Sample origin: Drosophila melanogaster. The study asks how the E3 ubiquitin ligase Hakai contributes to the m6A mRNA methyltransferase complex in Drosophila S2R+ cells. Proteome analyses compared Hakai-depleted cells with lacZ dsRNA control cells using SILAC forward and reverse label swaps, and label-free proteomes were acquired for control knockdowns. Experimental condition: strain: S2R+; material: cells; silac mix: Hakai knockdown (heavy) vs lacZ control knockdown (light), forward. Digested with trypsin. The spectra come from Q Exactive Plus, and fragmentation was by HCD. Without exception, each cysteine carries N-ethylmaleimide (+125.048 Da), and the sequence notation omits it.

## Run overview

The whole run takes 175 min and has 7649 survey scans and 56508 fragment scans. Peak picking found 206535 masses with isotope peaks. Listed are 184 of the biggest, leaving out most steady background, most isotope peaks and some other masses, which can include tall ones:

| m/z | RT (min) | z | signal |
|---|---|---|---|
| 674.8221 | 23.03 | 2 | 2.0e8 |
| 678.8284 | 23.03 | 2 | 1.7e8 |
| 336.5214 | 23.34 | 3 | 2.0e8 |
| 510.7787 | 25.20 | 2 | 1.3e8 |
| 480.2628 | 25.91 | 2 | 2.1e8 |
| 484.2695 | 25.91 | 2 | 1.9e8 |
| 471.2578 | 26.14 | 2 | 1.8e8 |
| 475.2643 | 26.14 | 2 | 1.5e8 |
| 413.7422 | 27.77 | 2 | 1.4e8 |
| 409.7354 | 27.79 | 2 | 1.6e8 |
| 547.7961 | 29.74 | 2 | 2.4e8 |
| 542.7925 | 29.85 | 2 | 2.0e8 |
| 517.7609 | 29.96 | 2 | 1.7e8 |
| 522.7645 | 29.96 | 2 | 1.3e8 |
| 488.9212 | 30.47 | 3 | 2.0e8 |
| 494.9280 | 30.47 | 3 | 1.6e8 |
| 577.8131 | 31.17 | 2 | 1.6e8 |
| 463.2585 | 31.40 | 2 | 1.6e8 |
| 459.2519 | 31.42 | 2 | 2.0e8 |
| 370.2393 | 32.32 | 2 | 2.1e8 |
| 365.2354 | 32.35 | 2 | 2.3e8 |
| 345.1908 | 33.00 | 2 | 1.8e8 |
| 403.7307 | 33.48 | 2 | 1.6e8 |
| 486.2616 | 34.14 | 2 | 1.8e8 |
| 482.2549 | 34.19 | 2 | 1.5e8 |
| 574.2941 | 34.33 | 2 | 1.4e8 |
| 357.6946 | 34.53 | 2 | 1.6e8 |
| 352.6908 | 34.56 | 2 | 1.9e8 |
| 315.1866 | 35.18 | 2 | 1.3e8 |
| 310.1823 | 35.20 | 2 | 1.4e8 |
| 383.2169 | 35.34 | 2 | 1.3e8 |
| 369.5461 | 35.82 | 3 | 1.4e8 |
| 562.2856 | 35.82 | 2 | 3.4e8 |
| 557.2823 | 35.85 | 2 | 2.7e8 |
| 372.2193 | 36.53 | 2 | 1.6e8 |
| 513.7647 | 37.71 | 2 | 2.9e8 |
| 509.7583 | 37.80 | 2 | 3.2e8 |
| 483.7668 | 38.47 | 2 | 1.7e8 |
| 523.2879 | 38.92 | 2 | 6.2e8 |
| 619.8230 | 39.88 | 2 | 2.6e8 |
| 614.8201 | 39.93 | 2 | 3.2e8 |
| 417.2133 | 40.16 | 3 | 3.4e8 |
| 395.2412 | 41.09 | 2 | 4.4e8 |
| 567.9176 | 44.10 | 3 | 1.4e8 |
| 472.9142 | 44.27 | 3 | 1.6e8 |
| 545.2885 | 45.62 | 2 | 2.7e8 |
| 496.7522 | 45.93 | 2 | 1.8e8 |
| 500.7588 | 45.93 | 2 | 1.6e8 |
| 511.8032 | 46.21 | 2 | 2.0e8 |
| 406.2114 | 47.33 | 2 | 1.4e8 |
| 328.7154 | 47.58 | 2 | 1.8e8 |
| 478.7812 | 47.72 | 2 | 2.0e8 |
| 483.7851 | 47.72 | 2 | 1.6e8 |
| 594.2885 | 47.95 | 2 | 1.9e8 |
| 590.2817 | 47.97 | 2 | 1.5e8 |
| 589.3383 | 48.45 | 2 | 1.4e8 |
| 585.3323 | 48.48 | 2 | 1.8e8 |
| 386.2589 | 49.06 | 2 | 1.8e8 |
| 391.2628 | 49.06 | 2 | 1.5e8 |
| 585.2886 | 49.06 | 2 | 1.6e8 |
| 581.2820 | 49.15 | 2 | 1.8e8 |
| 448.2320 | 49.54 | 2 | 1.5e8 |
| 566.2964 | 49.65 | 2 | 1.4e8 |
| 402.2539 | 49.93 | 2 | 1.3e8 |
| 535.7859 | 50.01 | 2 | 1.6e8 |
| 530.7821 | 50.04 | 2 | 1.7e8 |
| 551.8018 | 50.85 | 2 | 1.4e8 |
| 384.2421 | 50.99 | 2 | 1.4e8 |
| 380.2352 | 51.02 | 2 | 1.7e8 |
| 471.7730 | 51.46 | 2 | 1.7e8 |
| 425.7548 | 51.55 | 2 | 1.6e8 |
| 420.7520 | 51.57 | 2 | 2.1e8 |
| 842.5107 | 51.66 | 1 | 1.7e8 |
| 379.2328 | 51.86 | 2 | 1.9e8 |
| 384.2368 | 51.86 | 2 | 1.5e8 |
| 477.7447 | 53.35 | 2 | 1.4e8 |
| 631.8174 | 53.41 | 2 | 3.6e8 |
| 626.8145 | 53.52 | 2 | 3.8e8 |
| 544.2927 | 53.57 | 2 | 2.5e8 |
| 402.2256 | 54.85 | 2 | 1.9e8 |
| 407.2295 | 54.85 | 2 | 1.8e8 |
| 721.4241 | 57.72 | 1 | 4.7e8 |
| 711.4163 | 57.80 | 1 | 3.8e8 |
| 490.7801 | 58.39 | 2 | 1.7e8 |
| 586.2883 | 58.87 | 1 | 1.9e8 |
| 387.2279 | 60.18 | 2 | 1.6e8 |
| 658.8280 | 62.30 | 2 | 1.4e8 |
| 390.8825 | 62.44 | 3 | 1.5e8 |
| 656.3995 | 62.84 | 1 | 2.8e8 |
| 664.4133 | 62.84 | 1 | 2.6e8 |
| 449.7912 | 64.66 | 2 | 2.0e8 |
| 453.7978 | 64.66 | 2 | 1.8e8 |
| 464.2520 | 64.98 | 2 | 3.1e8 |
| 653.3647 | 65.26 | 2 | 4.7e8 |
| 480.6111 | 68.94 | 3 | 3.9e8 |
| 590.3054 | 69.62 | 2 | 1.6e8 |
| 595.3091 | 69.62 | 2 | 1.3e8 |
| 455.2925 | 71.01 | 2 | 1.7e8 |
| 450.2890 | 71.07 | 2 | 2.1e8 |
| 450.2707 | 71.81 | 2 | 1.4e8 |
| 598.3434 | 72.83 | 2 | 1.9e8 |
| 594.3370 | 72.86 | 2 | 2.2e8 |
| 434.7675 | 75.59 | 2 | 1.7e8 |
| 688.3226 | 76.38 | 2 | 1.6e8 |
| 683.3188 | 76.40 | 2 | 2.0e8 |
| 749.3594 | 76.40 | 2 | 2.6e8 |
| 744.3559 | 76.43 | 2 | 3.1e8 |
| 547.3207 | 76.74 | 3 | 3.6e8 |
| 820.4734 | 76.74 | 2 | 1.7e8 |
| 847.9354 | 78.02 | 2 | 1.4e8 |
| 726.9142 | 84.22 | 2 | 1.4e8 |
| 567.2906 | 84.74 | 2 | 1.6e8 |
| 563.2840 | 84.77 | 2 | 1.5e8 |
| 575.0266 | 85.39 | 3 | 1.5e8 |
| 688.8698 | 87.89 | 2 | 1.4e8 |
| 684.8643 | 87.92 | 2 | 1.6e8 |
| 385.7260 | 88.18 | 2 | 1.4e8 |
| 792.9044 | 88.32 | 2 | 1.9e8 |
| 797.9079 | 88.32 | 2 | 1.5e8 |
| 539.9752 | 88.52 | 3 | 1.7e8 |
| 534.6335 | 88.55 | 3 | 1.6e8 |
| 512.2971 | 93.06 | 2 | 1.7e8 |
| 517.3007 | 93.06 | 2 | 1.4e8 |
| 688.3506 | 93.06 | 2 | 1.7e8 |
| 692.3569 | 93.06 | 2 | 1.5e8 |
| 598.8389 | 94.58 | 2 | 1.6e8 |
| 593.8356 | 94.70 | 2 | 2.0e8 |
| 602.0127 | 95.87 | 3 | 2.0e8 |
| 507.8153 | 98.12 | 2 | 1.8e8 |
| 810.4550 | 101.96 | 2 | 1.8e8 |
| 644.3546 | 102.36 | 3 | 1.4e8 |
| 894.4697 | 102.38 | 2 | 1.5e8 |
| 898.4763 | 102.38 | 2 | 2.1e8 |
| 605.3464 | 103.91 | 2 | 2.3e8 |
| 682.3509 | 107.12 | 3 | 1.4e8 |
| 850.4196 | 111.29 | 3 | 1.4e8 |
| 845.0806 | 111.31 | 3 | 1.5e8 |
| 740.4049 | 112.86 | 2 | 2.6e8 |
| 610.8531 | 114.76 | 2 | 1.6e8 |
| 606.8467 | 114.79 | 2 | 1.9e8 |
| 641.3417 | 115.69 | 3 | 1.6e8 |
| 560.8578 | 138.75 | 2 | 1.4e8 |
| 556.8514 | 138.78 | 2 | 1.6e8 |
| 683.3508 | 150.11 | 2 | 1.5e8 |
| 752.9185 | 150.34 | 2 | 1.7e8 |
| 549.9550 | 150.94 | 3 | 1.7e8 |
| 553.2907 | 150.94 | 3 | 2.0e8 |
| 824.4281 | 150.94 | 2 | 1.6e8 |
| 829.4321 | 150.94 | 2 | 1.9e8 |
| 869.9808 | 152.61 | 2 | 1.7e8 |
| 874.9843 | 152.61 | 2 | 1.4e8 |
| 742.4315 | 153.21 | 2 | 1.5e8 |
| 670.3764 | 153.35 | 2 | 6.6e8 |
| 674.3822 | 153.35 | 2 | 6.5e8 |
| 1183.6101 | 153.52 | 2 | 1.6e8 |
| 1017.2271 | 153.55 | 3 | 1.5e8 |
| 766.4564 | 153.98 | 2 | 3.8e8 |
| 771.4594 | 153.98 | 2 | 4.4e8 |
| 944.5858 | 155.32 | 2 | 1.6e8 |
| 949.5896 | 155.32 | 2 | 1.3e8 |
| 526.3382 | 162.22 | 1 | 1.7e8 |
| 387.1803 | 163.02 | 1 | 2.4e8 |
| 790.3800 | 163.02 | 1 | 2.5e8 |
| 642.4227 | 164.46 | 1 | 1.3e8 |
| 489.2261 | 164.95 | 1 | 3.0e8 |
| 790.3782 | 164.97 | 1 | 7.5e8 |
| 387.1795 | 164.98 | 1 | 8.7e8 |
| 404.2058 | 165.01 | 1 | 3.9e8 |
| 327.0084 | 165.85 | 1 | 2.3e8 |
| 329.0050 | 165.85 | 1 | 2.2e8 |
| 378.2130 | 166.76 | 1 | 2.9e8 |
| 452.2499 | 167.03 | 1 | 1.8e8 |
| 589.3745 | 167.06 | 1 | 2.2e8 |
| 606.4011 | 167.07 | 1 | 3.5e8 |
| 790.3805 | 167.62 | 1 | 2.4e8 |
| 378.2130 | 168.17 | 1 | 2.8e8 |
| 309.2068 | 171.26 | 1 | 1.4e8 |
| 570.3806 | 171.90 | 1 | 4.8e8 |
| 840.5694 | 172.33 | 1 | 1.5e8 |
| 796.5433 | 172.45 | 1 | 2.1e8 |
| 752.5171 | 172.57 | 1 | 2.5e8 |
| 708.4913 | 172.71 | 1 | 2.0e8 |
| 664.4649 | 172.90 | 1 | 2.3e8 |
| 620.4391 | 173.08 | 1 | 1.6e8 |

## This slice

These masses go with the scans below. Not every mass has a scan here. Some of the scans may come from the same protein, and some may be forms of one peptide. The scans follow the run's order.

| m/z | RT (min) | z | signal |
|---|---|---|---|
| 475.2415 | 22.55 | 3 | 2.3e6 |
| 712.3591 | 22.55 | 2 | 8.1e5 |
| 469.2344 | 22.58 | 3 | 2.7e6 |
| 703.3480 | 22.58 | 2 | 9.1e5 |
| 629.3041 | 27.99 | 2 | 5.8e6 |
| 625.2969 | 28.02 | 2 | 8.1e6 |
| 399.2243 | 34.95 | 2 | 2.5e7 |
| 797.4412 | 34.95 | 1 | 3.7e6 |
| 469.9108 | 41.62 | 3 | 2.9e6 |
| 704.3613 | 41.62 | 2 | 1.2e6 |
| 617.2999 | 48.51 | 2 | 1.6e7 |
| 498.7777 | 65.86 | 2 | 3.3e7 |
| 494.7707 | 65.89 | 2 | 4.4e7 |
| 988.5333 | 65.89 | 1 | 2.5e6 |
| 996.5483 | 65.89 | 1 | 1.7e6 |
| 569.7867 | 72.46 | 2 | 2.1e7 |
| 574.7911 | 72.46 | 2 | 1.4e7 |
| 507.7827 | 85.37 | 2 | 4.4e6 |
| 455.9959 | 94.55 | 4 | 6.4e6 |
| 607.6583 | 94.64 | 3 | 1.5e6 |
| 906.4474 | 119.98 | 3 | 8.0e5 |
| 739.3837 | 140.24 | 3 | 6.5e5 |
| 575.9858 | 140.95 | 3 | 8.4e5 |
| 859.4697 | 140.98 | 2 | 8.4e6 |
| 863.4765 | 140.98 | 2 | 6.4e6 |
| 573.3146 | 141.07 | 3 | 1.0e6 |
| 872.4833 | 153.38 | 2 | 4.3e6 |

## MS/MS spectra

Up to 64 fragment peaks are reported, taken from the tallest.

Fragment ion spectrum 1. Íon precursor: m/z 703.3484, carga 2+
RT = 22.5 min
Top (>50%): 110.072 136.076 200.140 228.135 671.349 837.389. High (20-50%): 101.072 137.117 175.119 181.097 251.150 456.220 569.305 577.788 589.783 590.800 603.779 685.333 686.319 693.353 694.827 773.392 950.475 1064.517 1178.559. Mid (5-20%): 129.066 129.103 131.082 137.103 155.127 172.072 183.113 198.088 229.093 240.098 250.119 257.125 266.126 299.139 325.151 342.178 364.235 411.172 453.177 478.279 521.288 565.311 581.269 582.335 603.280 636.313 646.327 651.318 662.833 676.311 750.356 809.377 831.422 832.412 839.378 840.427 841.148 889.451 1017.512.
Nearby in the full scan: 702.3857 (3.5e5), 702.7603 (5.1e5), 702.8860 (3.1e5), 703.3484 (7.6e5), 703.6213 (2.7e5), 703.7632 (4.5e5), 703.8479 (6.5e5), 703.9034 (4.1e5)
Matches: {"NLNNISNDM(ox)AKR": "99%"}
From: Sorting nexin (SH3PX1, Q9NCC3)
Peak annotations: 175.12: y1, 200.14: a2, 228.14: b2, 325.15: b3-NH3, 342.18: b3, 456.22: b4, 521.29: y4, 569.31: b5, 581.27: y10-NH3 2+, 589.78: y10 2+, 636.31: y5, 646.33: y11 2+, 671.35: prec-CH4SO 2+, 750.36: y6, 773.39: y7-CH4SO, 837.39: y7, 950.48: y8, 1064.52: y9, 1178.56: y10

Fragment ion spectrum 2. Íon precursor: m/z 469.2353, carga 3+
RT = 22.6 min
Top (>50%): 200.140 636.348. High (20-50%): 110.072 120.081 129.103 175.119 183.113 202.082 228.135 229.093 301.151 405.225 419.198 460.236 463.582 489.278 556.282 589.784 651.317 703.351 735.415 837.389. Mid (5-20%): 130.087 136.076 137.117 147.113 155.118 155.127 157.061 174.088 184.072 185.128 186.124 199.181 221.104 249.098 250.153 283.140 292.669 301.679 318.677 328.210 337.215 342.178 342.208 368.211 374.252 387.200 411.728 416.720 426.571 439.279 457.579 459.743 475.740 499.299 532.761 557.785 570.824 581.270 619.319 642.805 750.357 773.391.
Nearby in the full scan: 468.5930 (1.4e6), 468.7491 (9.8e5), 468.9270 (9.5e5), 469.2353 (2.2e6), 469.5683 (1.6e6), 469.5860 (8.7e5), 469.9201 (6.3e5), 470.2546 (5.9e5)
Same neutral mass as scan 1, in a different charge state and at about the same time. Shared peaks include scan 1's b2, b3, y1, y6, y7 and y10 2+.
Matches: {"NLNNISNDM(ox)AKR": "98%"}
From: Sorting nexin (SH3PX1, Q9NCC3)
Peak annotations: 175.12: y1, 200.14: a2, 228.14: b2, 342.18: b3, 374.25: y3, 387.20: y7-CH4SO 2+, 419.20: y7 2+, 475.74: y8 2+, 532.76: y9 2+, 557.79: y10-CH4SO 2+, 581.27: y10-NH3 2+, 589.78: y10 2+, 703.35: prec 2+, 750.36: y6, 773.39: y7-CH4SO, 837.39: y7
Apparently also in the isolation window: NSVFDAKR (2+, m/z 468.75): 202.08: b2, 301.15: b3, 489.28: y4, 636.35: y5, 735.42: y6

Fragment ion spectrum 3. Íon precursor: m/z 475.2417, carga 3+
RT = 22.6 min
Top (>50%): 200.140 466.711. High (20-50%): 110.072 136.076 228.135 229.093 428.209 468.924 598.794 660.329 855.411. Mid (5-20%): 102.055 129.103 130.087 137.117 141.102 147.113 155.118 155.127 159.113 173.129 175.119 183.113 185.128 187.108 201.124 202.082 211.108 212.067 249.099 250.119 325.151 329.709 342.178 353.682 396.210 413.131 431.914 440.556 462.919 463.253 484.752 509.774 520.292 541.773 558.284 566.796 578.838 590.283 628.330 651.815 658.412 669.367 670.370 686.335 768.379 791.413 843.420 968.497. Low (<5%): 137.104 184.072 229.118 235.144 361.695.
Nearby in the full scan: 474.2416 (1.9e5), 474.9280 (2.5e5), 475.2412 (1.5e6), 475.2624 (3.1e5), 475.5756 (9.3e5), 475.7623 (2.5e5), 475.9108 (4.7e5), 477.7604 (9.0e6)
Compared with scan 2, the neutral mass is about 18.02 Da heavier. The peaks in common include scan 2's b2 and b3. Moved by the same mass, divided by the ion's charge: scan 2's y6 to 768.38, y7 to 855.41, y7 2+ to 428.21, y8 2+ to 484.75, y9 2+ to 541.77.
Matches: {"NLNNISNDM(ox)AK(+8)R(+10)": "99%"}
From: Sorting nexin (SH3PX1, Q9NCC3)
Peak annotations: 185.13: y1, 200.14: a2, 211.11: b2-NH3, 228.14: b2, 325.15: b3-NH3, 342.18: b3, 396.21: y7-CH4SO 2+, 428.21: y7 2+, 484.75: y8 2+, 509.77: y9-CH4SO 2+, 541.77: y9 2+, 566.80: y10-CH4SO 2+, 590.28: y10-NH3 2+, 598.79: y10 2+, 768.38: y6, 791.41: y7-CH4SO, 855.41: y7, 968.50: y8

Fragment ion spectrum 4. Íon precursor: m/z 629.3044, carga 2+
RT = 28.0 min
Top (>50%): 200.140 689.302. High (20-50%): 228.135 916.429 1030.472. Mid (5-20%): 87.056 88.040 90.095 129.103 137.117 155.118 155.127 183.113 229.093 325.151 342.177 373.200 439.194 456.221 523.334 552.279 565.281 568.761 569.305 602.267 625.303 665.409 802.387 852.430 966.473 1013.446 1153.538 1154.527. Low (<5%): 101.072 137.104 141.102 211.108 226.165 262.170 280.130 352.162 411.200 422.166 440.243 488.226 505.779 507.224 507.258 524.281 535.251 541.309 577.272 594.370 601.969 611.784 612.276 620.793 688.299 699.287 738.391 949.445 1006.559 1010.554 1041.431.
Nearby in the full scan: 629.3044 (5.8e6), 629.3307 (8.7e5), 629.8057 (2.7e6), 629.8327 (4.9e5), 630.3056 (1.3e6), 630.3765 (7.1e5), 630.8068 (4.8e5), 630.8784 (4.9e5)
Compared with scan 1, the neutral mass is about 148.09 Da lighter. Shared peaks include that scan's b2, b3, b4 and b5. Moved by the same mass: scan 1's y4 to 373.20 (y3 here), y5 to 488.23 (y4 here), y6 to 602.27 (y5 here), y7 to 689.30 (y6 here), y8 to 802.39 (y7 here).
Matches: {"NLNNISNDM(ox)AK(+8)": "99%"}
From: Sorting nexin (SH3PX1, Q9NCC3)
Peak annotations: 87.06: a1, 88.04: imm D, 137.12: y1-H2O, 155.13: y1, 200.14: a2, 211.11: b2-NH3, 226.17: y2, 228.14: b2, 229.09: internal NN, 325.15: b3-NH3, 342.18: b3, 373.20: y3, 439.19: b4-NH3, 456.22: b4, 488.23: y4, 507.22: y9-NH3 2+, 541.31: a5, 552.28: b5-NH3, 569.31: b5, 602.27: y5, 620.79: prec-NH3 2+, 625.30: y6-CH4SO, 689.30: y6, 738.39: y7-CH4SO, 802.39: y7, 852.43: y8-CH4SO, 916.43: y8, 966.47: y9-CH4SO, 1013.45: y9-NH3, 1030.47: y9

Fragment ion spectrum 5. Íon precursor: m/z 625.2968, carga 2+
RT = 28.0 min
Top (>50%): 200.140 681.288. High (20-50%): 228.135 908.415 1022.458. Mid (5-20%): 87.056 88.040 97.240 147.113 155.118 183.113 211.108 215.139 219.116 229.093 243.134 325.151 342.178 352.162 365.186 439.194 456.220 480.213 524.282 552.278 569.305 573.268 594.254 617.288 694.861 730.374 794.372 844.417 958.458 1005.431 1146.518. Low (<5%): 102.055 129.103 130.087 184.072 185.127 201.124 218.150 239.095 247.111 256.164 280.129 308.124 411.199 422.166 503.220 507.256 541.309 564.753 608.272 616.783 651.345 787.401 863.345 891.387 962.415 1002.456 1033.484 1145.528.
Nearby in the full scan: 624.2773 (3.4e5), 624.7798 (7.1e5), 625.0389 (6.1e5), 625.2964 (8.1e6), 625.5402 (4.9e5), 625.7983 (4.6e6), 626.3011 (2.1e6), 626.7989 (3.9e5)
Relative to scan 4, this peptide measures about 8.02 Da lighter. Shared peaks include scan 4's b2, b3, b4 and b5. Shifted by that mass: scan 4's y1 to 147.11, y2 to 218.15, y3 to 365.19, y4 to 480.21, y5 to 594.25.
Matches: {"NLNNISNDM(ox)AK": "99%"}
From: Sorting nexin (SH3PX1, Q9NCC3)
Peak annotations: 87.06: a1, 88.04: imm D, 129.10: y1-H2O, 130.09: y1-NH3, 147.11: y1, 200.14: a2, 201.12: y2-NH3, 211.11: b2-NH3, 218.15: y2, 228.14: b2, 229.09: internal NN, 325.15: b3-NH3, 342.18: b3, 365.19: y3, 439.19: b4-NH3, 456.22: b4, 480.21: y4, 503.22: y9-NH3 2+, 541.31: a5, 552.28: b5-NH3, 569.31: b5, 594.25: y5, 616.78: prec-NH3 2+, 617.29: y6-CH4SO, 681.29: y6, 730.37: y7-CH4SO, 794.37: y7, 844.42: y8-CH4SO, 891.39: y8-NH3, 908.42: y8, 958.46: y9-CH4SO, 1005.43: y9-NH3, 1022.46: y9

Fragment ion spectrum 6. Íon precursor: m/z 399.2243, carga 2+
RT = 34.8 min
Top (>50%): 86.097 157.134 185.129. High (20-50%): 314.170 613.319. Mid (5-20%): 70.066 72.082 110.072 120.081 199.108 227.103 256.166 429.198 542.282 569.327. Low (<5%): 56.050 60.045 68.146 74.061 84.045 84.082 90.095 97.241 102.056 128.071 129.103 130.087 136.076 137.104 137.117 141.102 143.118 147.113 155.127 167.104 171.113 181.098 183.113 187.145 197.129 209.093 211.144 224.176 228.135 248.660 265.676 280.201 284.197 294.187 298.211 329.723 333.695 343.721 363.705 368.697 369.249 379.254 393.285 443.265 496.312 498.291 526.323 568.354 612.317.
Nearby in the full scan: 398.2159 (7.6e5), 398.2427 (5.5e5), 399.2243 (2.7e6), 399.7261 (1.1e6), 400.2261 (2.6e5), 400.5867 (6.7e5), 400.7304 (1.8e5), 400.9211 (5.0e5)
Matches: {"ALAIDER(+10)": "98%"}
From: Sorting nexin (SH3PX1, Q9NCC3)
Peak annotations: 84.05: imm E-H2O, 86.10: imm L/I, 102.06: imm E, 157.13: a2, 185.13: b2, 256.17: b3, 298.21: internal LAI, 314.17: y2, 363.71: y6 2+, 369.25: b4, 429.20: y3, 542.28: y4, 613.32: b6

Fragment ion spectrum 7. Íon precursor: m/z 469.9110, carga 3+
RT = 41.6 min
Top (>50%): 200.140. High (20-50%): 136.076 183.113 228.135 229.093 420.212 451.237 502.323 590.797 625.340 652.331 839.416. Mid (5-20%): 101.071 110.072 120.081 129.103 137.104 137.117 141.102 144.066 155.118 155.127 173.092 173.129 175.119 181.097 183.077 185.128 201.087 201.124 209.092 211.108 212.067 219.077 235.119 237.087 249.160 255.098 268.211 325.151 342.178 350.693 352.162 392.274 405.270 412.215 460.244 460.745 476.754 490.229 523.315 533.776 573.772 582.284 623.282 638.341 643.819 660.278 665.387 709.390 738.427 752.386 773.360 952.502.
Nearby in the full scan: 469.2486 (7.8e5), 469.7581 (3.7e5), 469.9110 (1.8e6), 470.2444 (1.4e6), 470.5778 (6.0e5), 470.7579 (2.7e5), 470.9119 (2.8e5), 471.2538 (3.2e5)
Relative to scan 3, this peptide measures about 15.99 Da lighter. The peaks in common include that scan's b2, b3 and y1. Moved by the same mass, divided by the ion's charge: scan 3's y6 to 752.39, y7 to 839.42, y7 2+ to 420.21, y8 to 952.50, y8 2+ to 476.75.
Matches: {"NLNNISNDMAK(+8)R(+10)": "99%"}
From: Sorting nexin (SH3PX1, Q9NCC3)
Peak annotations: 185.13: y1, 200.14: a2, 211.11: b2-NH3, 228.14: b2, 325.15: b3-NH3, 342.18: b3, 392.27: y3, 420.21: y7 2+, 476.75: y8 2+, 523.32: y4, 533.78: y9 2+, 582.28: y10-NH3 2+, 590.80: y10 2+, 638.34: y5, 752.39: y6, 839.42: y7, 952.50: y8

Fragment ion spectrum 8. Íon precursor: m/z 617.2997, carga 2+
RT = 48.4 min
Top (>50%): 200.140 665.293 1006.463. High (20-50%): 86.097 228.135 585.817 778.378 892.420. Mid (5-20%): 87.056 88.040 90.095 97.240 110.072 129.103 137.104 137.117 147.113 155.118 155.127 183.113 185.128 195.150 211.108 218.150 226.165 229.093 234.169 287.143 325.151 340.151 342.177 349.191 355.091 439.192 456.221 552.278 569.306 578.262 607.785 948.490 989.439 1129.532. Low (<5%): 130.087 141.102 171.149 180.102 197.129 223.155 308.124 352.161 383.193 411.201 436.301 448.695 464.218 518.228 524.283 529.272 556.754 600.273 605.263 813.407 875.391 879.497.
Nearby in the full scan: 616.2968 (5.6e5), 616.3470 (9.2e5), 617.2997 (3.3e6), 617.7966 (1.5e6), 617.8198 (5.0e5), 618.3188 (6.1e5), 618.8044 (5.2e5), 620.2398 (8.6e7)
Relative to scan 5, the neutral mass is about 15.99 Da lighter. Recurring here: scan 5's b2, b3, b4, b5, y1 and y2. Shifted by that mass: that scan's y3 to 349.19, y4 to 464.22, y5 to 578.26, y6 to 665.29, y7 to 778.38.
Matches: {"NLNNISNDMAK": "99%"}
From: Sorting nexin (SH3PX1, Q9NCC3)
Peak annotations: 86.10: imm L/I, 87.06: a1, 88.04: imm D, 129.10: y1-H2O, 130.09: y1-NH3, 147.11: y1, 200.14: a2, 211.11: b2-NH3, 218.15: y2, 228.14: b2, 229.09: internal NN, 325.15: b3-NH3, 342.18: b3, 349.19: y3, 439.19: b4-NH3, 456.22: b4, 464.22: y4, 552.28: b5-NH3, 569.31: b5, 578.26: y5, 665.29: y6, 778.38: y7, 875.39: y8-NH3, 892.42: y8, 989.44: y9-NH3, 1006.46: y9

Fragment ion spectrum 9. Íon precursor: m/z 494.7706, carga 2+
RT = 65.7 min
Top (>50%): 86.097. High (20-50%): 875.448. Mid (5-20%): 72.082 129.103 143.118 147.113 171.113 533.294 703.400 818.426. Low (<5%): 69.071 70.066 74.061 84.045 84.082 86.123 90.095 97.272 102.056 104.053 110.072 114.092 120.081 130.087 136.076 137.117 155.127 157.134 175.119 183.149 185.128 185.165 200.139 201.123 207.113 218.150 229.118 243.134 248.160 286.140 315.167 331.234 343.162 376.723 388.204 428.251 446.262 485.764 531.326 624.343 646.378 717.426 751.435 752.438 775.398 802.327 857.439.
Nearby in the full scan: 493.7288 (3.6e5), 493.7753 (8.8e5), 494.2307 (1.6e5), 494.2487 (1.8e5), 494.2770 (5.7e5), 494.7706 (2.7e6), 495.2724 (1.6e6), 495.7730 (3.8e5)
Matches: {"IGDGLSDLAK": "99%"}
From: Sorting nexin (SH3PX1, Q9NCC3)
Peak annotations: 84.08: imm K-NH3, 86.10: imm L/I, 129.10: y1-H2O, 130.09: y1-NH3, 143.12: a2, 147.11: y1, 157.13: internal LA-CO, 171.11: b2, 185.13: internal LA, 200.14: y2-H2O, 201.12: y2-NH3, 218.15: y2, 229.12: internal DL, 286.14: b3, 315.17: a4, 331.23: y3, 343.16: b4, 428.25: y4-H2O, 446.26: y4, 485.76: prec-H2O 2+, 533.29: y5, 646.38: y6, 703.40: y7, 818.43: y8, 857.44: y9-H2O, 875.45: y9

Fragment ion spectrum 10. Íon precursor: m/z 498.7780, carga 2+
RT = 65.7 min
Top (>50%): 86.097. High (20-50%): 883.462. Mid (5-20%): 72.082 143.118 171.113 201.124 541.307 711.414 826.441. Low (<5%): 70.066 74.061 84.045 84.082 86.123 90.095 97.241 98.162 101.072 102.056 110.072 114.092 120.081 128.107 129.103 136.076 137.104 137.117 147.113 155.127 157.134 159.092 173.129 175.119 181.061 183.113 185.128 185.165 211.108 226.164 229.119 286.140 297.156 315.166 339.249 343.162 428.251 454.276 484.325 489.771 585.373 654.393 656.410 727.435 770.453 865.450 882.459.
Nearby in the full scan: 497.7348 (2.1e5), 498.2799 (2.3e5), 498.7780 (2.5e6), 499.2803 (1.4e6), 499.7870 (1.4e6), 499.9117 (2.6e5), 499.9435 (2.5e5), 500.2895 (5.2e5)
Compared with scan 9, the neutral mass is about 8.01 Da heavier. Recurring here: that scan's b2, b3 and b4. Moved by the same mass: that scan's y1 to 155.13, y2 to 226.16, y3 to 339.25, y4 to 454.28, y5 to 541.31.
Matches: {"IGDGLSDLAK(+8)": "99%"}
From: Sorting nexin (SH3PX1, Q9NCC3)
Peak annotations: 86.10: imm L/I, 137.12: y1-H2O, 143.12: a2, 155.13: y1, 157.13: internal LA-CO, 171.11: b2, 173.13: internal LS-CO, 183.11: internal LS-H2O, 185.13: internal LA, 201.12: internal LS, 226.16: y2, 229.12: internal DL, 286.14: b3, 315.17: a4, 339.25: y3, 343.16: b4, 454.28: y4, 489.77: prec-H2O 2+, 541.31: y5, 654.39: y6, 711.41: y7, 826.44: y8, 865.45: y9-H2O, 883.46: y9

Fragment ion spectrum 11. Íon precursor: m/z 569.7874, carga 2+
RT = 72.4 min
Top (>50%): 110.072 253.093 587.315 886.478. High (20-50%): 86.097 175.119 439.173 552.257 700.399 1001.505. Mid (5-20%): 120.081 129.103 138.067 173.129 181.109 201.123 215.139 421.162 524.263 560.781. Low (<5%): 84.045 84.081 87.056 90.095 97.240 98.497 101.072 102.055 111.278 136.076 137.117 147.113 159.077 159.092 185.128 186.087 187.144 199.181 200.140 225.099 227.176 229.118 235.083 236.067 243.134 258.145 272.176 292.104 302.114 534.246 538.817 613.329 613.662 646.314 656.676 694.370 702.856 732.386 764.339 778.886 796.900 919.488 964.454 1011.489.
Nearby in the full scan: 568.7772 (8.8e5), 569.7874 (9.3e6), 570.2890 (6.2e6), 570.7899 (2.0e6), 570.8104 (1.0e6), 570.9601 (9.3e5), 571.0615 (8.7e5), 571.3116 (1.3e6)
Matches: {"HDWIPLSDR": "99%"}
From: Sorting nexin (SH3PX1, Q9NCC3)
Peak annotations: 86.10: imm L/I, 110.07: imm H, 159.09: imm W, 173.13: internal LS-CO, 175.12: y1, 201.12: internal LS, 225.10: a2, 235.08: b2-H2O, 253.09: b2, 302.11: internal DW, 421.16: b3-H2O, 439.17: b3, 524.26: a4, 534.25: b4-H2O, 552.26: b4, 560.78: prec-H2O 2+, 587.32: y5, 700.40: y6, 886.48: y7, 964.45: b8, 1001.51: y8

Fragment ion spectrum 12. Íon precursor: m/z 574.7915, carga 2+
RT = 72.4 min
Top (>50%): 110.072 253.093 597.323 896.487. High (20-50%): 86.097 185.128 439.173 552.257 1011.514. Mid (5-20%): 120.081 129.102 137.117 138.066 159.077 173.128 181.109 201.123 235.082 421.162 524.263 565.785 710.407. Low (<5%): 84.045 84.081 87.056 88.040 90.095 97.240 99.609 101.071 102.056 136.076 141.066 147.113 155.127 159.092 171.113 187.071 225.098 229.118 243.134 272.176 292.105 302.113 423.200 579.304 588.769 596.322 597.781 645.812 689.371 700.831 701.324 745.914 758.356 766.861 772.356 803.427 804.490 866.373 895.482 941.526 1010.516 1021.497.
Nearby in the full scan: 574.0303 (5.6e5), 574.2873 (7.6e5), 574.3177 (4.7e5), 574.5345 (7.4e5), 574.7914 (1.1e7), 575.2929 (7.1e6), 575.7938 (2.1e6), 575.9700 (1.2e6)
Against scan 11, this peptide measures about 10.01 Da heavier. The peaks in common include that scan's b2, b3 and b4. Moved by the same mass: that scan's y1 to 185.13, y5 to 597.32, y6 to 710.41, y7 to 896.49, y8 to 1011.51.
Matches: {"HDWIPLSDR(+10)": "99%"}
From: Sorting nexin (SH3PX1, Q9NCC3)
Peak annotations: 86.10: imm L/I, 88.04: imm D, 110.07: imm H, 159.09: imm W, 173.13: internal LS-CO, 185.13: y1, 201.12: internal LS, 225.10: a2, 235.08: b2-H2O, 253.09: b2, 302.11: internal DW, 421.16: b3-H2O, 439.17: b3, 524.26: a4, 552.26: b4, 565.79: prec-H2O 2+, 597.32: y5, 710.41: y6, 896.49: y7, 1011.51: y8

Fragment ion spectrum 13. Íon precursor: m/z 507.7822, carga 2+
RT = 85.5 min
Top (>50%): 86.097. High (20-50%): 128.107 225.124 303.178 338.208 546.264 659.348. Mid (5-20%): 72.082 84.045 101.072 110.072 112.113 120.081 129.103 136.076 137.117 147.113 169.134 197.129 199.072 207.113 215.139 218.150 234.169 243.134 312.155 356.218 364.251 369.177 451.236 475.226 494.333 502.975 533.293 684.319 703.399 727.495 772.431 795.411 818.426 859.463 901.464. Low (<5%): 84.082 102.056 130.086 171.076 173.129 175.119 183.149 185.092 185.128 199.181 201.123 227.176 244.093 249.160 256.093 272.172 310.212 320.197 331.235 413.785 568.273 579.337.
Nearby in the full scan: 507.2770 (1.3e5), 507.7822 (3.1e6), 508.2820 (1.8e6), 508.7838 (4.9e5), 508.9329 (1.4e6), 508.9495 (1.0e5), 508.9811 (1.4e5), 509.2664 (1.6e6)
Matches: not identified

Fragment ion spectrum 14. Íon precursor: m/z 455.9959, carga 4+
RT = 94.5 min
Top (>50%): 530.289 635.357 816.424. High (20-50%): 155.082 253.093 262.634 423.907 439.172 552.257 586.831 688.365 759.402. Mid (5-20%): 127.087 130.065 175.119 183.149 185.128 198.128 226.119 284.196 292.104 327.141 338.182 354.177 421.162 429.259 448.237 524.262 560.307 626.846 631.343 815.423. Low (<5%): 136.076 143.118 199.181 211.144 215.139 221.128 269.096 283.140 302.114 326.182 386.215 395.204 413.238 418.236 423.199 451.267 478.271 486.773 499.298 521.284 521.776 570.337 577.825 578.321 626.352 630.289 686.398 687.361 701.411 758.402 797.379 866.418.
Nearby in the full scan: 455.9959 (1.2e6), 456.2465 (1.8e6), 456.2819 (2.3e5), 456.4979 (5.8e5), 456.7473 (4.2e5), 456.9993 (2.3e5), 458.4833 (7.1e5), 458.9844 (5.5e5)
Against scan 11, this peptide measures about 682.39 Da heavier. Recurring here: scan 11's b2, b3, b4 and y1.
Matches: {"HDWIPLSDRLHIYR": "99%"}
From: Sorting nexin (SH3PX1, Q9NCC3)
Peak annotations: 136.08: imm Y, 175.12: y1, 183.15: internal IP-CO, 211.14: internal IP, 253.09: b2, 302.11: internal DW, 338.18: y2, 421.16: b3-H2O, 423.91: y10 3+, 429.26: y6 2+, 439.17: b3, 451.27: y3, 486.77: y7 2+, 521.28: y8-H2O 2+, 521.78: y8-NH3 2+, 524.26: a4, 530.29: y8 2+, 552.26: b4, 577.83: y9-H2O 2+, 578.32: y9-NH3 2+, 586.83: y9 2+, 626.35: y10-H2O 2+, 626.85: y10-NH3 2+, 635.36: y10 2+, 701.41: y5

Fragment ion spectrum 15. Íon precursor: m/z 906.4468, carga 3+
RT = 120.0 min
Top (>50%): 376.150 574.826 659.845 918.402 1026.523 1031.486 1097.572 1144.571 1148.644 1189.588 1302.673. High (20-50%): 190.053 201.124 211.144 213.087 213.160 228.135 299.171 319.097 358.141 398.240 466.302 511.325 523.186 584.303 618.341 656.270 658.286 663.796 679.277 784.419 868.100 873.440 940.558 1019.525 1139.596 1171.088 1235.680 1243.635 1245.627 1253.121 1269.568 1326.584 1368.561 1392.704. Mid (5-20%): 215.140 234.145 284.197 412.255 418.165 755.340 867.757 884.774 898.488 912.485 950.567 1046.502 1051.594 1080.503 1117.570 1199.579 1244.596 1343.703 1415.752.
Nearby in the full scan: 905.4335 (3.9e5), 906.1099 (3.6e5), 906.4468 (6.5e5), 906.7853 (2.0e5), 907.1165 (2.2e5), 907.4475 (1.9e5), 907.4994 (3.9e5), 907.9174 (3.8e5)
Matches: {"DPYM(ox)GVNYCLAISPPDKNLLHSK via the M+1 peak": "90%"}
From: Sorting nexin (SH3PX1, Q9NCC3)
Peak annotations: 213.09: b2, 234.15: y2, 358.14: b3-H2O, 376.15: b3, 523.19: b4, 574.83: y10 2+, 618.34: y11 2+, 679.28: b6, 884.77: prec-CH4SO 3+, 1019.53: y17 2+, 1051.59: y9, 1097.57: y19 2+, 1148.64: y10, 1171.09: y20 2+, 1235.68: y11, 1368.56: b11

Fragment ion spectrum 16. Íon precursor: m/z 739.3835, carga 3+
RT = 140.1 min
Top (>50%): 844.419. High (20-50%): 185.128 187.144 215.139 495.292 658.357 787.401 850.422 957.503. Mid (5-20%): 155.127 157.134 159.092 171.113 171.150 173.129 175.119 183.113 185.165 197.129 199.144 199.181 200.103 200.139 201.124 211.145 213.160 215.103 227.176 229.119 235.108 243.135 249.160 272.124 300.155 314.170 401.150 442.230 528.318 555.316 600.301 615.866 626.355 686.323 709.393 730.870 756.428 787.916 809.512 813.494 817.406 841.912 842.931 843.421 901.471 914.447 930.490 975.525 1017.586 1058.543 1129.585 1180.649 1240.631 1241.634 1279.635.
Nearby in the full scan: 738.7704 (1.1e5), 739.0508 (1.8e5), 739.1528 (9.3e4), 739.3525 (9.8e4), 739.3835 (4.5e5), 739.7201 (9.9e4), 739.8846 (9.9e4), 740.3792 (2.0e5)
Matches: {"VDAQVELGTQFIHSMDVAVR via the M+1 peak": "80%"}
From: Sorting nexin (SH3PX1, Q9NCC3), if the peptide is right
Peak annotations: 175.12: y1, 215.10: b2, 730.87: y13 2+, 842.93: y15-H2O 2+, 843.42: y15-NH3 2+, 901.47: y16 2+, 914.45: y8, 1058.54: y19 2+

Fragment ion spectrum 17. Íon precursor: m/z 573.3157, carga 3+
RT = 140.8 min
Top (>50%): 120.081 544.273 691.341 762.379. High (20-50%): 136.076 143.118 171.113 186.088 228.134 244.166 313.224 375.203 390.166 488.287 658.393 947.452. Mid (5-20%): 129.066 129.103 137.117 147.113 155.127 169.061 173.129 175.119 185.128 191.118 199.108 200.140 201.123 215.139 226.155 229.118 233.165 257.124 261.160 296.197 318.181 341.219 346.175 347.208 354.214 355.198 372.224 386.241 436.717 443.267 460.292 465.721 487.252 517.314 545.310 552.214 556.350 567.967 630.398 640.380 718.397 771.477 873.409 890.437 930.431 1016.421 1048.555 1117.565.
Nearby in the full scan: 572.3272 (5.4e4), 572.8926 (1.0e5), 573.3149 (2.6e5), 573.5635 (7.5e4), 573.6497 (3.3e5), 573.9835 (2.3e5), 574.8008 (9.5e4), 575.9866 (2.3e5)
Matches: {"IGGIFIGIGQAFGDQPK": "99%"}
From: Sorting nexin (SH3PX1, Q9NCC3)
Peak annotations: 120.08: imm F, 129.10: y1-H2O, 143.12: a2, 147.11: y1, 171.11: b2, 186.09: internal GQ, 200.14: a3, 226.16: y2-H2O, 228.13: b3, 233.17: internal IF-CO, 244.17: y2, 257.12: internal GQA, 261.16: internal IF, 313.22: a4, 318.18: internal GIF, 341.22: b4, 346.18: y6 2+, 354.21: y3-H2O, 355.20: y3-NH3, 372.22: y3, 375.20: internal GGIF, 436.72: y8-H2O 2+, 460.29: a5, 465.72: y9-NH3 2+, 487.25: y4, 488.29: b5, 544.27: y5, 630.40: a7, 640.38: b7-H2O, 658.39: b7, 691.34: y6, 762.38: y7, 771.48: b8, 873.41: y8-NH3, 890.44: y8, 930.43: y9-NH3, 947.45: y9, 1117.57: y11

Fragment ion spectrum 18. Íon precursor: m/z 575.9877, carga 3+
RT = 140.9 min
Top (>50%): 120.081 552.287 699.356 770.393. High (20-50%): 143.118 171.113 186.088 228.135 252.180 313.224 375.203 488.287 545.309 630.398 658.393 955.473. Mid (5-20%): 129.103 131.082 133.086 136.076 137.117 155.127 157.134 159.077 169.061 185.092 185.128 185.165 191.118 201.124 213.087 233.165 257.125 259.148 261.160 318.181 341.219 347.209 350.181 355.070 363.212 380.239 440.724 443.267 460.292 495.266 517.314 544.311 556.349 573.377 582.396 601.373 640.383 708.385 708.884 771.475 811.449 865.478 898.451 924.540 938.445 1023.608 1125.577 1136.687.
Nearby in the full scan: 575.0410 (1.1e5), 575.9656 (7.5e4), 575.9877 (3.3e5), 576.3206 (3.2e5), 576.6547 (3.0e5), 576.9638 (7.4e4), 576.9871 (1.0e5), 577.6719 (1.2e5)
Against scan 17, this peptide measures about 8.02 Da heavier. The peaks in common include scan 17's b2, b3, b4, b5, b7 and b8. Moved by the same mass: that scan's y1 to 155.13, y2 to 252.18, y3 to 380.24, y4 to 495.27, y5 to 552.29.
Matches: {"IGGIFIGIGQAFGDQPK(+8)": "99%"}
From: Sorting nexin (SH3PX1, Q9NCC3)
Peak annotations: 120.08: imm F, 137.12: y1-H2O, 143.12: a2, 155.13: y1, 171.11: b2, 186.09: internal GQ, 228.14: b3, 233.17: internal IF-CO, 252.18: y2, 257.13: internal GQA, 261.16: internal IF, 313.22: a4, 318.18: internal GIF, 341.22: b4, 350.18: y6 2+, 363.21: y3-NH3, 375.20: internal GGIF, 380.24: y3, 440.72: y8-H2O 2+, 460.29: a5, 488.29: b5, 495.27: y4, 552.29: y5, 573.38: a6, 601.37: b6, 630.40: a7, 640.38: b7-H2O, 658.39: b7, 699.36: y6, 770.39: y7, 771.48: b8, 898.45: y8, 938.45: y9-NH3, 955.47: y9, 1125.58: y11

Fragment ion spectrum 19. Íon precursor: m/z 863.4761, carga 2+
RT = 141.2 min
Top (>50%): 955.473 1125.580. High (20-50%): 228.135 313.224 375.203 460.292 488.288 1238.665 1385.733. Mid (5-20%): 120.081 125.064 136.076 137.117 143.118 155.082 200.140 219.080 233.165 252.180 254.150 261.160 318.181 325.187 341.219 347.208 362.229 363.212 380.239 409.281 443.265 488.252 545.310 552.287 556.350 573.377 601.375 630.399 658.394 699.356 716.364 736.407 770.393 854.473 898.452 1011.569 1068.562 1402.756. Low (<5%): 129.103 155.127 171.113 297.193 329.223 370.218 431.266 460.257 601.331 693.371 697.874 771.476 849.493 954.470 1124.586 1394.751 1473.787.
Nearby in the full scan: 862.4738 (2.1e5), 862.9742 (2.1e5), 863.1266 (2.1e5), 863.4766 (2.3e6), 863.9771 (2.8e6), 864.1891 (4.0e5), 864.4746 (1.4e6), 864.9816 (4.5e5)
Same neutral mass as scan 18, at another charge and at about the same time. The peaks in common include scan 18's y2, y3, y5, y6, y7, y8, y9 and y11.
Matches: {"IGGIFIGIGQAFGDQPK(+8)": "99%"}
From: Sorting nexin (SH3PX1, Q9NCC3)
Peak annotations: 120.08: imm F, 137.12: y1-H2O, 143.12: a2, 155.13: y1, 171.11: b2, 200.14: a3, 228.14: b3, 233.17: internal IF-CO, 252.18: y2, 261.16: internal IF, 313.22: a4, 318.18: internal GIF, 341.22: b4, 362.23: y3-H2O, 363.21: y3-NH3, 375.20: internal GGIF, 380.24: y3, 431.27: internal GIFI, 460.29: a5, 488.29: b5, 552.29: y5, 573.38: a6, 601.38: b6, 630.40: a7, 658.39: b7, 693.37: y13 2+, 699.36: y6, 770.39: y7, 771.48: b8, 854.47: prec-H2O 2+, 898.45: y8, 955.47: y9, 1068.56: y10, 1125.58: y11, 1238.67: y12, 1385.73: y13

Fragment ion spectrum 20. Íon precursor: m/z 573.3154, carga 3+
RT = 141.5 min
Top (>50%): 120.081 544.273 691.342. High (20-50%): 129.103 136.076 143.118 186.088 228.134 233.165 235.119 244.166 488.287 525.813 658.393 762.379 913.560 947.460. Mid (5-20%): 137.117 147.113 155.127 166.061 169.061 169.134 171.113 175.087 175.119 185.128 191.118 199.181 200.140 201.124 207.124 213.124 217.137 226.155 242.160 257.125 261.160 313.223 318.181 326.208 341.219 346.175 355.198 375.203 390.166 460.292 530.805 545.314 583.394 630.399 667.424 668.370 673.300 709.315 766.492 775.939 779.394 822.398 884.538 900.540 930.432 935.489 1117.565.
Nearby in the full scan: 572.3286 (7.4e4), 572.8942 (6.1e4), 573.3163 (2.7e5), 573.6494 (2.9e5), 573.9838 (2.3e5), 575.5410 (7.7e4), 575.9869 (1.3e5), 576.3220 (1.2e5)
Same precursor as scan 17. Shared peaks include scan 17's y1, y2, y5, y6, y6 2+, y7, y9 and y11.
Matches: {"IGGIFIGIGQAFGDQPK": "99%"}
From: Sorting nexin (SH3PX1, Q9NCC3)
Peak annotations: 120.08: imm F, 129.10: y1-H2O, 143.12: a2, 147.11: y1, 171.11: b2, 186.09: internal GQ, 200.14: a3, 226.16: y2-H2O, 228.13: b3, 233.17: internal IF-CO, 244.17: y2, 257.13: internal GQA, 261.16: internal IF, 313.22: a4, 318.18: internal GIF, 341.22: b4, 346.18: y6 2+, 355.20: y3-NH3, 375.20: internal GGIF, 460.29: a5, 488.29: b5, 544.27: y5, 630.40: a7, 658.39: b7, 691.34: y6, 762.38: y7, 930.43: y9-NH3, 947.46: y9, 1117.57: y11

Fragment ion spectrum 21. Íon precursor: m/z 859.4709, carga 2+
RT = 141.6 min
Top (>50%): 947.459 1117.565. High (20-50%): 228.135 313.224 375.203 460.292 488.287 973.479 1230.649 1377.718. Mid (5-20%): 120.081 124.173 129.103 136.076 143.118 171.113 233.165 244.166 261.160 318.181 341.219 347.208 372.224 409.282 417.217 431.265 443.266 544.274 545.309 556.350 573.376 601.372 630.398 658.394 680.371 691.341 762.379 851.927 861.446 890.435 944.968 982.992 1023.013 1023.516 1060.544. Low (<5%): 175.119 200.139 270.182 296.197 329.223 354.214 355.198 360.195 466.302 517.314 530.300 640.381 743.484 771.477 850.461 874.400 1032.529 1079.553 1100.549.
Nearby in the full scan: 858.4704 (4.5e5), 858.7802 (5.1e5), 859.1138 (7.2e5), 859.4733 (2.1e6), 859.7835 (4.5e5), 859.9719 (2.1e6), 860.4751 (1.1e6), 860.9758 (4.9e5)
The same neutral mass as scan 17, at another charge. Recurring here: scan 17's y2, y3, y5, y6, y7, y8, y9 and y11.
Matches: {"IGGIFIGIGQAFGDQPK": "99%"}
From: Sorting nexin (SH3PX1, Q9NCC3)
Peak annotations: 120.08: imm F, 129.10: y1-H2O, 143.12: a2, 171.11: b2, 200.14: a3, 228.14: b3, 233.17: internal IF-CO, 244.17: y2, 261.16: internal IF, 313.22: a4, 318.18: internal GIF, 341.22: b4, 354.21: y3-H2O, 355.20: y3-NH3, 372.22: y3, 375.20: internal GGIF, 431.27: internal GIFI, 460.29: a5, 488.29: b5, 544.27: y5, 573.38: a6, 601.37: b6, 630.40: a7, 640.38: b7-H2O, 658.39: b7, 691.34: y6, 743.48: a8, 762.38: y7, 771.48: b8, 850.46: prec-H2O 2+, 890.44: y8, 947.46: y9, 1060.54: y10, 1117.57: y11, 1230.65: y12, 1377.72: y13

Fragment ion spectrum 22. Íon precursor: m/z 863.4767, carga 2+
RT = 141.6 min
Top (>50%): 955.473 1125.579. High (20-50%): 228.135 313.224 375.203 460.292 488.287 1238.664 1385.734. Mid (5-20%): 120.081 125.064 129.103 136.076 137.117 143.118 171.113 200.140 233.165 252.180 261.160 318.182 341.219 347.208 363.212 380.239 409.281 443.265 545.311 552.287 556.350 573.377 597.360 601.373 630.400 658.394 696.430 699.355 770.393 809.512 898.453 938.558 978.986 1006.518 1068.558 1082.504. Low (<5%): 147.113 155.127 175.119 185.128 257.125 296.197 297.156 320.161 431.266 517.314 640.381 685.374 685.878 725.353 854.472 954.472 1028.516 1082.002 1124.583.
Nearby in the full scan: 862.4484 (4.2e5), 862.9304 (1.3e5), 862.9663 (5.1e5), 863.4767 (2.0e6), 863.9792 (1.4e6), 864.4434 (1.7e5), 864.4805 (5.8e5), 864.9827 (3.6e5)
The same precursor as scan 19 and at about the same time. Recurring here: scan 19's y6, y7, y8, y9, y10, y11, y12 and y13.
Matches: {"IGGIFIGIGQAFGDQPK(+8)": "99%"}
From: Sorting nexin (SH3PX1, Q9NCC3)
Peak annotations: 120.08: imm F, 137.12: y1-H2O, 143.12: a2, 155.13: y1, 171.11: b2, 200.14: a3, 228.14: b3, 233.17: internal IF-CO, 252.18: y2, 257.13: internal GQA, 261.16: internal IF, 313.22: a4, 318.18: internal GIF, 341.22: b4, 363.21: y3-NH3, 375.20: internal GGIF, 380.24: y3, 431.27: internal GIFI, 460.29: a5, 488.29: b5, 552.29: y5, 573.38: a6, 601.37: b6, 630.40: a7, 640.38: b7-H2O, 658.39: b7, 699.36: y6, 770.39: y7, 854.47: prec-H2O 2+, 898.45: y8, 955.47: y9, 1068.56: y10, 1125.58: y11, 1238.66: y12, 1385.73: y13

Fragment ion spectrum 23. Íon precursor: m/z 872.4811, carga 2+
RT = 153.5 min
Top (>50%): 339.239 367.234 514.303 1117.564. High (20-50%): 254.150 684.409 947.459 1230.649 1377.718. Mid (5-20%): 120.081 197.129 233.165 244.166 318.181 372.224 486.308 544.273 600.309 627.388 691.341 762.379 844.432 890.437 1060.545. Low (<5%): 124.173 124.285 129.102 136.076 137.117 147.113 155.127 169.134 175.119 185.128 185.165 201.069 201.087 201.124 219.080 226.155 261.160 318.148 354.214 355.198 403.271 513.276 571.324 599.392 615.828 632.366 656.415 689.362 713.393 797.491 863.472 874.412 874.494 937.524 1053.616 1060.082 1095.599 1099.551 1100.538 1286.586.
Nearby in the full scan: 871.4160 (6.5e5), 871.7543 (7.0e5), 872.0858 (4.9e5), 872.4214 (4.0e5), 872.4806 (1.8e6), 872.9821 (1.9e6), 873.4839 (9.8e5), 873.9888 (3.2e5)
Compared with scan 21, the neutral mass is about 26.02 Da heavier. Recurring here: that scan's y6, y7, y8, y9, y10, y11, y12 and y13. Moved by the same mass: scan 21's b2 to 197.13, b3 to 254.15, b4 to 367.23, b5 to 514.30, b6 to 627.39.
Matches: {"(+26)-IGGIFIGIGQAFGDQPK": "90%"}
From: Sorting nexin (SH3PX1, Q9NCC3)
Peak annotations: 120.08: imm F, 129.10: y1-H2O, 147.11: y1, 169.13: a2, 197.13: b2, 226.16: a3, 233.17: internal IF-CO, 244.17: y2, 254.15: b3, 261.16: internal IF, 318.18: internal GIF, 339.24: a4, 354.21: y3-H2O, 355.20: y3-NH3, 367.23: b4, 372.22: y3, 486.31: a5, 514.30: b5, 544.27: y5, 599.39: a6, 615.83: y12 2+, 627.39: b6, 656.42: a7, 684.41: b7, 689.36: y13 2+, 691.34: y6, 762.38: y7, 797.49: b8, 863.47: prec-H2O 2+, 890.44: y8, 947.46: y9, 1053.62: b11, 1060.55: y10, 1099.55: y11-H2O, 1100.54: y11-NH3, 1117.56: y11, 1230.65: y12, 1377.72: y13

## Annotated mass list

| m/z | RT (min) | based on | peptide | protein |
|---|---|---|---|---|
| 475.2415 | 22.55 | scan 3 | NLNNISNDM(ox)AK(+8)R(+10) | SH3PX1 |
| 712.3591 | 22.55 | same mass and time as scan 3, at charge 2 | NLNNISNDM(ox)AK(+8)R(+10) | SH3PX1 |
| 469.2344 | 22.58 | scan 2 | NLNNISNDM(ox)AKR | SH3PX1 |
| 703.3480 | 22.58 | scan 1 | NLNNISNDM(ox)AKR | SH3PX1 |
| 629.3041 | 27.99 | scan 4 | NLNNISNDM(ox)AK(+8) | SH3PX1 |
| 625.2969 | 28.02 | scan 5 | NLNNISNDM(ox)AK | SH3PX1 |
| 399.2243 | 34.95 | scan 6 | ALAIDER(+10) | SH3PX1 |
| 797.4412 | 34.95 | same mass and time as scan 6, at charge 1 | ALAIDER(+10) | SH3PX1 |
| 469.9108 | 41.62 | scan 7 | NLNNISNDMAK(+8)R(+10) | SH3PX1 |
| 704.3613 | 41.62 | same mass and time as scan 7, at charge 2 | NLNNISNDMAK(+8)R(+10) | SH3PX1 |
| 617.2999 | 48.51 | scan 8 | NLNNISNDMAK | SH3PX1 |
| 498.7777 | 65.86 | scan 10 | IGDGLSDLAK(+8) | SH3PX1 |
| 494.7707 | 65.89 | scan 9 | IGDGLSDLAK | SH3PX1 |
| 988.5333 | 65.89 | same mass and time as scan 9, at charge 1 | IGDGLSDLAK | SH3PX1 |
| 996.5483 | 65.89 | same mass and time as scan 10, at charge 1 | IGDGLSDLAK(+8) | SH3PX1 |
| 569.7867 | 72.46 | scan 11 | HDWIPLSDR | SH3PX1 |
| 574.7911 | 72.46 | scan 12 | HDWIPLSDR(+10) | SH3PX1 |
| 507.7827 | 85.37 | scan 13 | unknown | - |
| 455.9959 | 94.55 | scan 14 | HDWIPLSDRLHIYR | SH3PX1 |
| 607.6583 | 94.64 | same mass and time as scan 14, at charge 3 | HDWIPLSDRLHIYR | SH3PX1 |
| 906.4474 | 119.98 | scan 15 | DPYM(ox)GVNYCLAISPPDKNLLHSK via the M+1 peak | SH3PX1 |
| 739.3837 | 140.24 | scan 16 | VDAQVELGTQFIHSMDVAVR via the M+1 peak (uncertain) | SH3PX1, if the peptide is right |
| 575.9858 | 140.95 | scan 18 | IGGIFIGIGQAFGDQPK(+8) | SH3PX1 |
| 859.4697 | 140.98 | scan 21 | IGGIFIGIGQAFGDQPK | SH3PX1 |
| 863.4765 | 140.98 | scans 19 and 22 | IGGIFIGIGQAFGDQPK(+8) | SH3PX1 |
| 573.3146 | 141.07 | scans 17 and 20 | IGGIFIGIGQAFGDQPK | SH3PX1 |
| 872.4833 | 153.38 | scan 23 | (+26)-IGGIFIGIGQAFGDQPK | SH3PX1 |

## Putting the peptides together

- Scans 1, 2, 3, 4, 5, 6, 7, 8, 9, 10, 11, 12, 14, 15, 17, 18, 19, 20, 21, 22 and 23: 8 peptides of Sorting nexin (SH3PX1, Q9NCC3). These scans cover residues 340-362, 383-394, 406-422 and 439-469 of its 565 residues. Scan 16 may belong here too.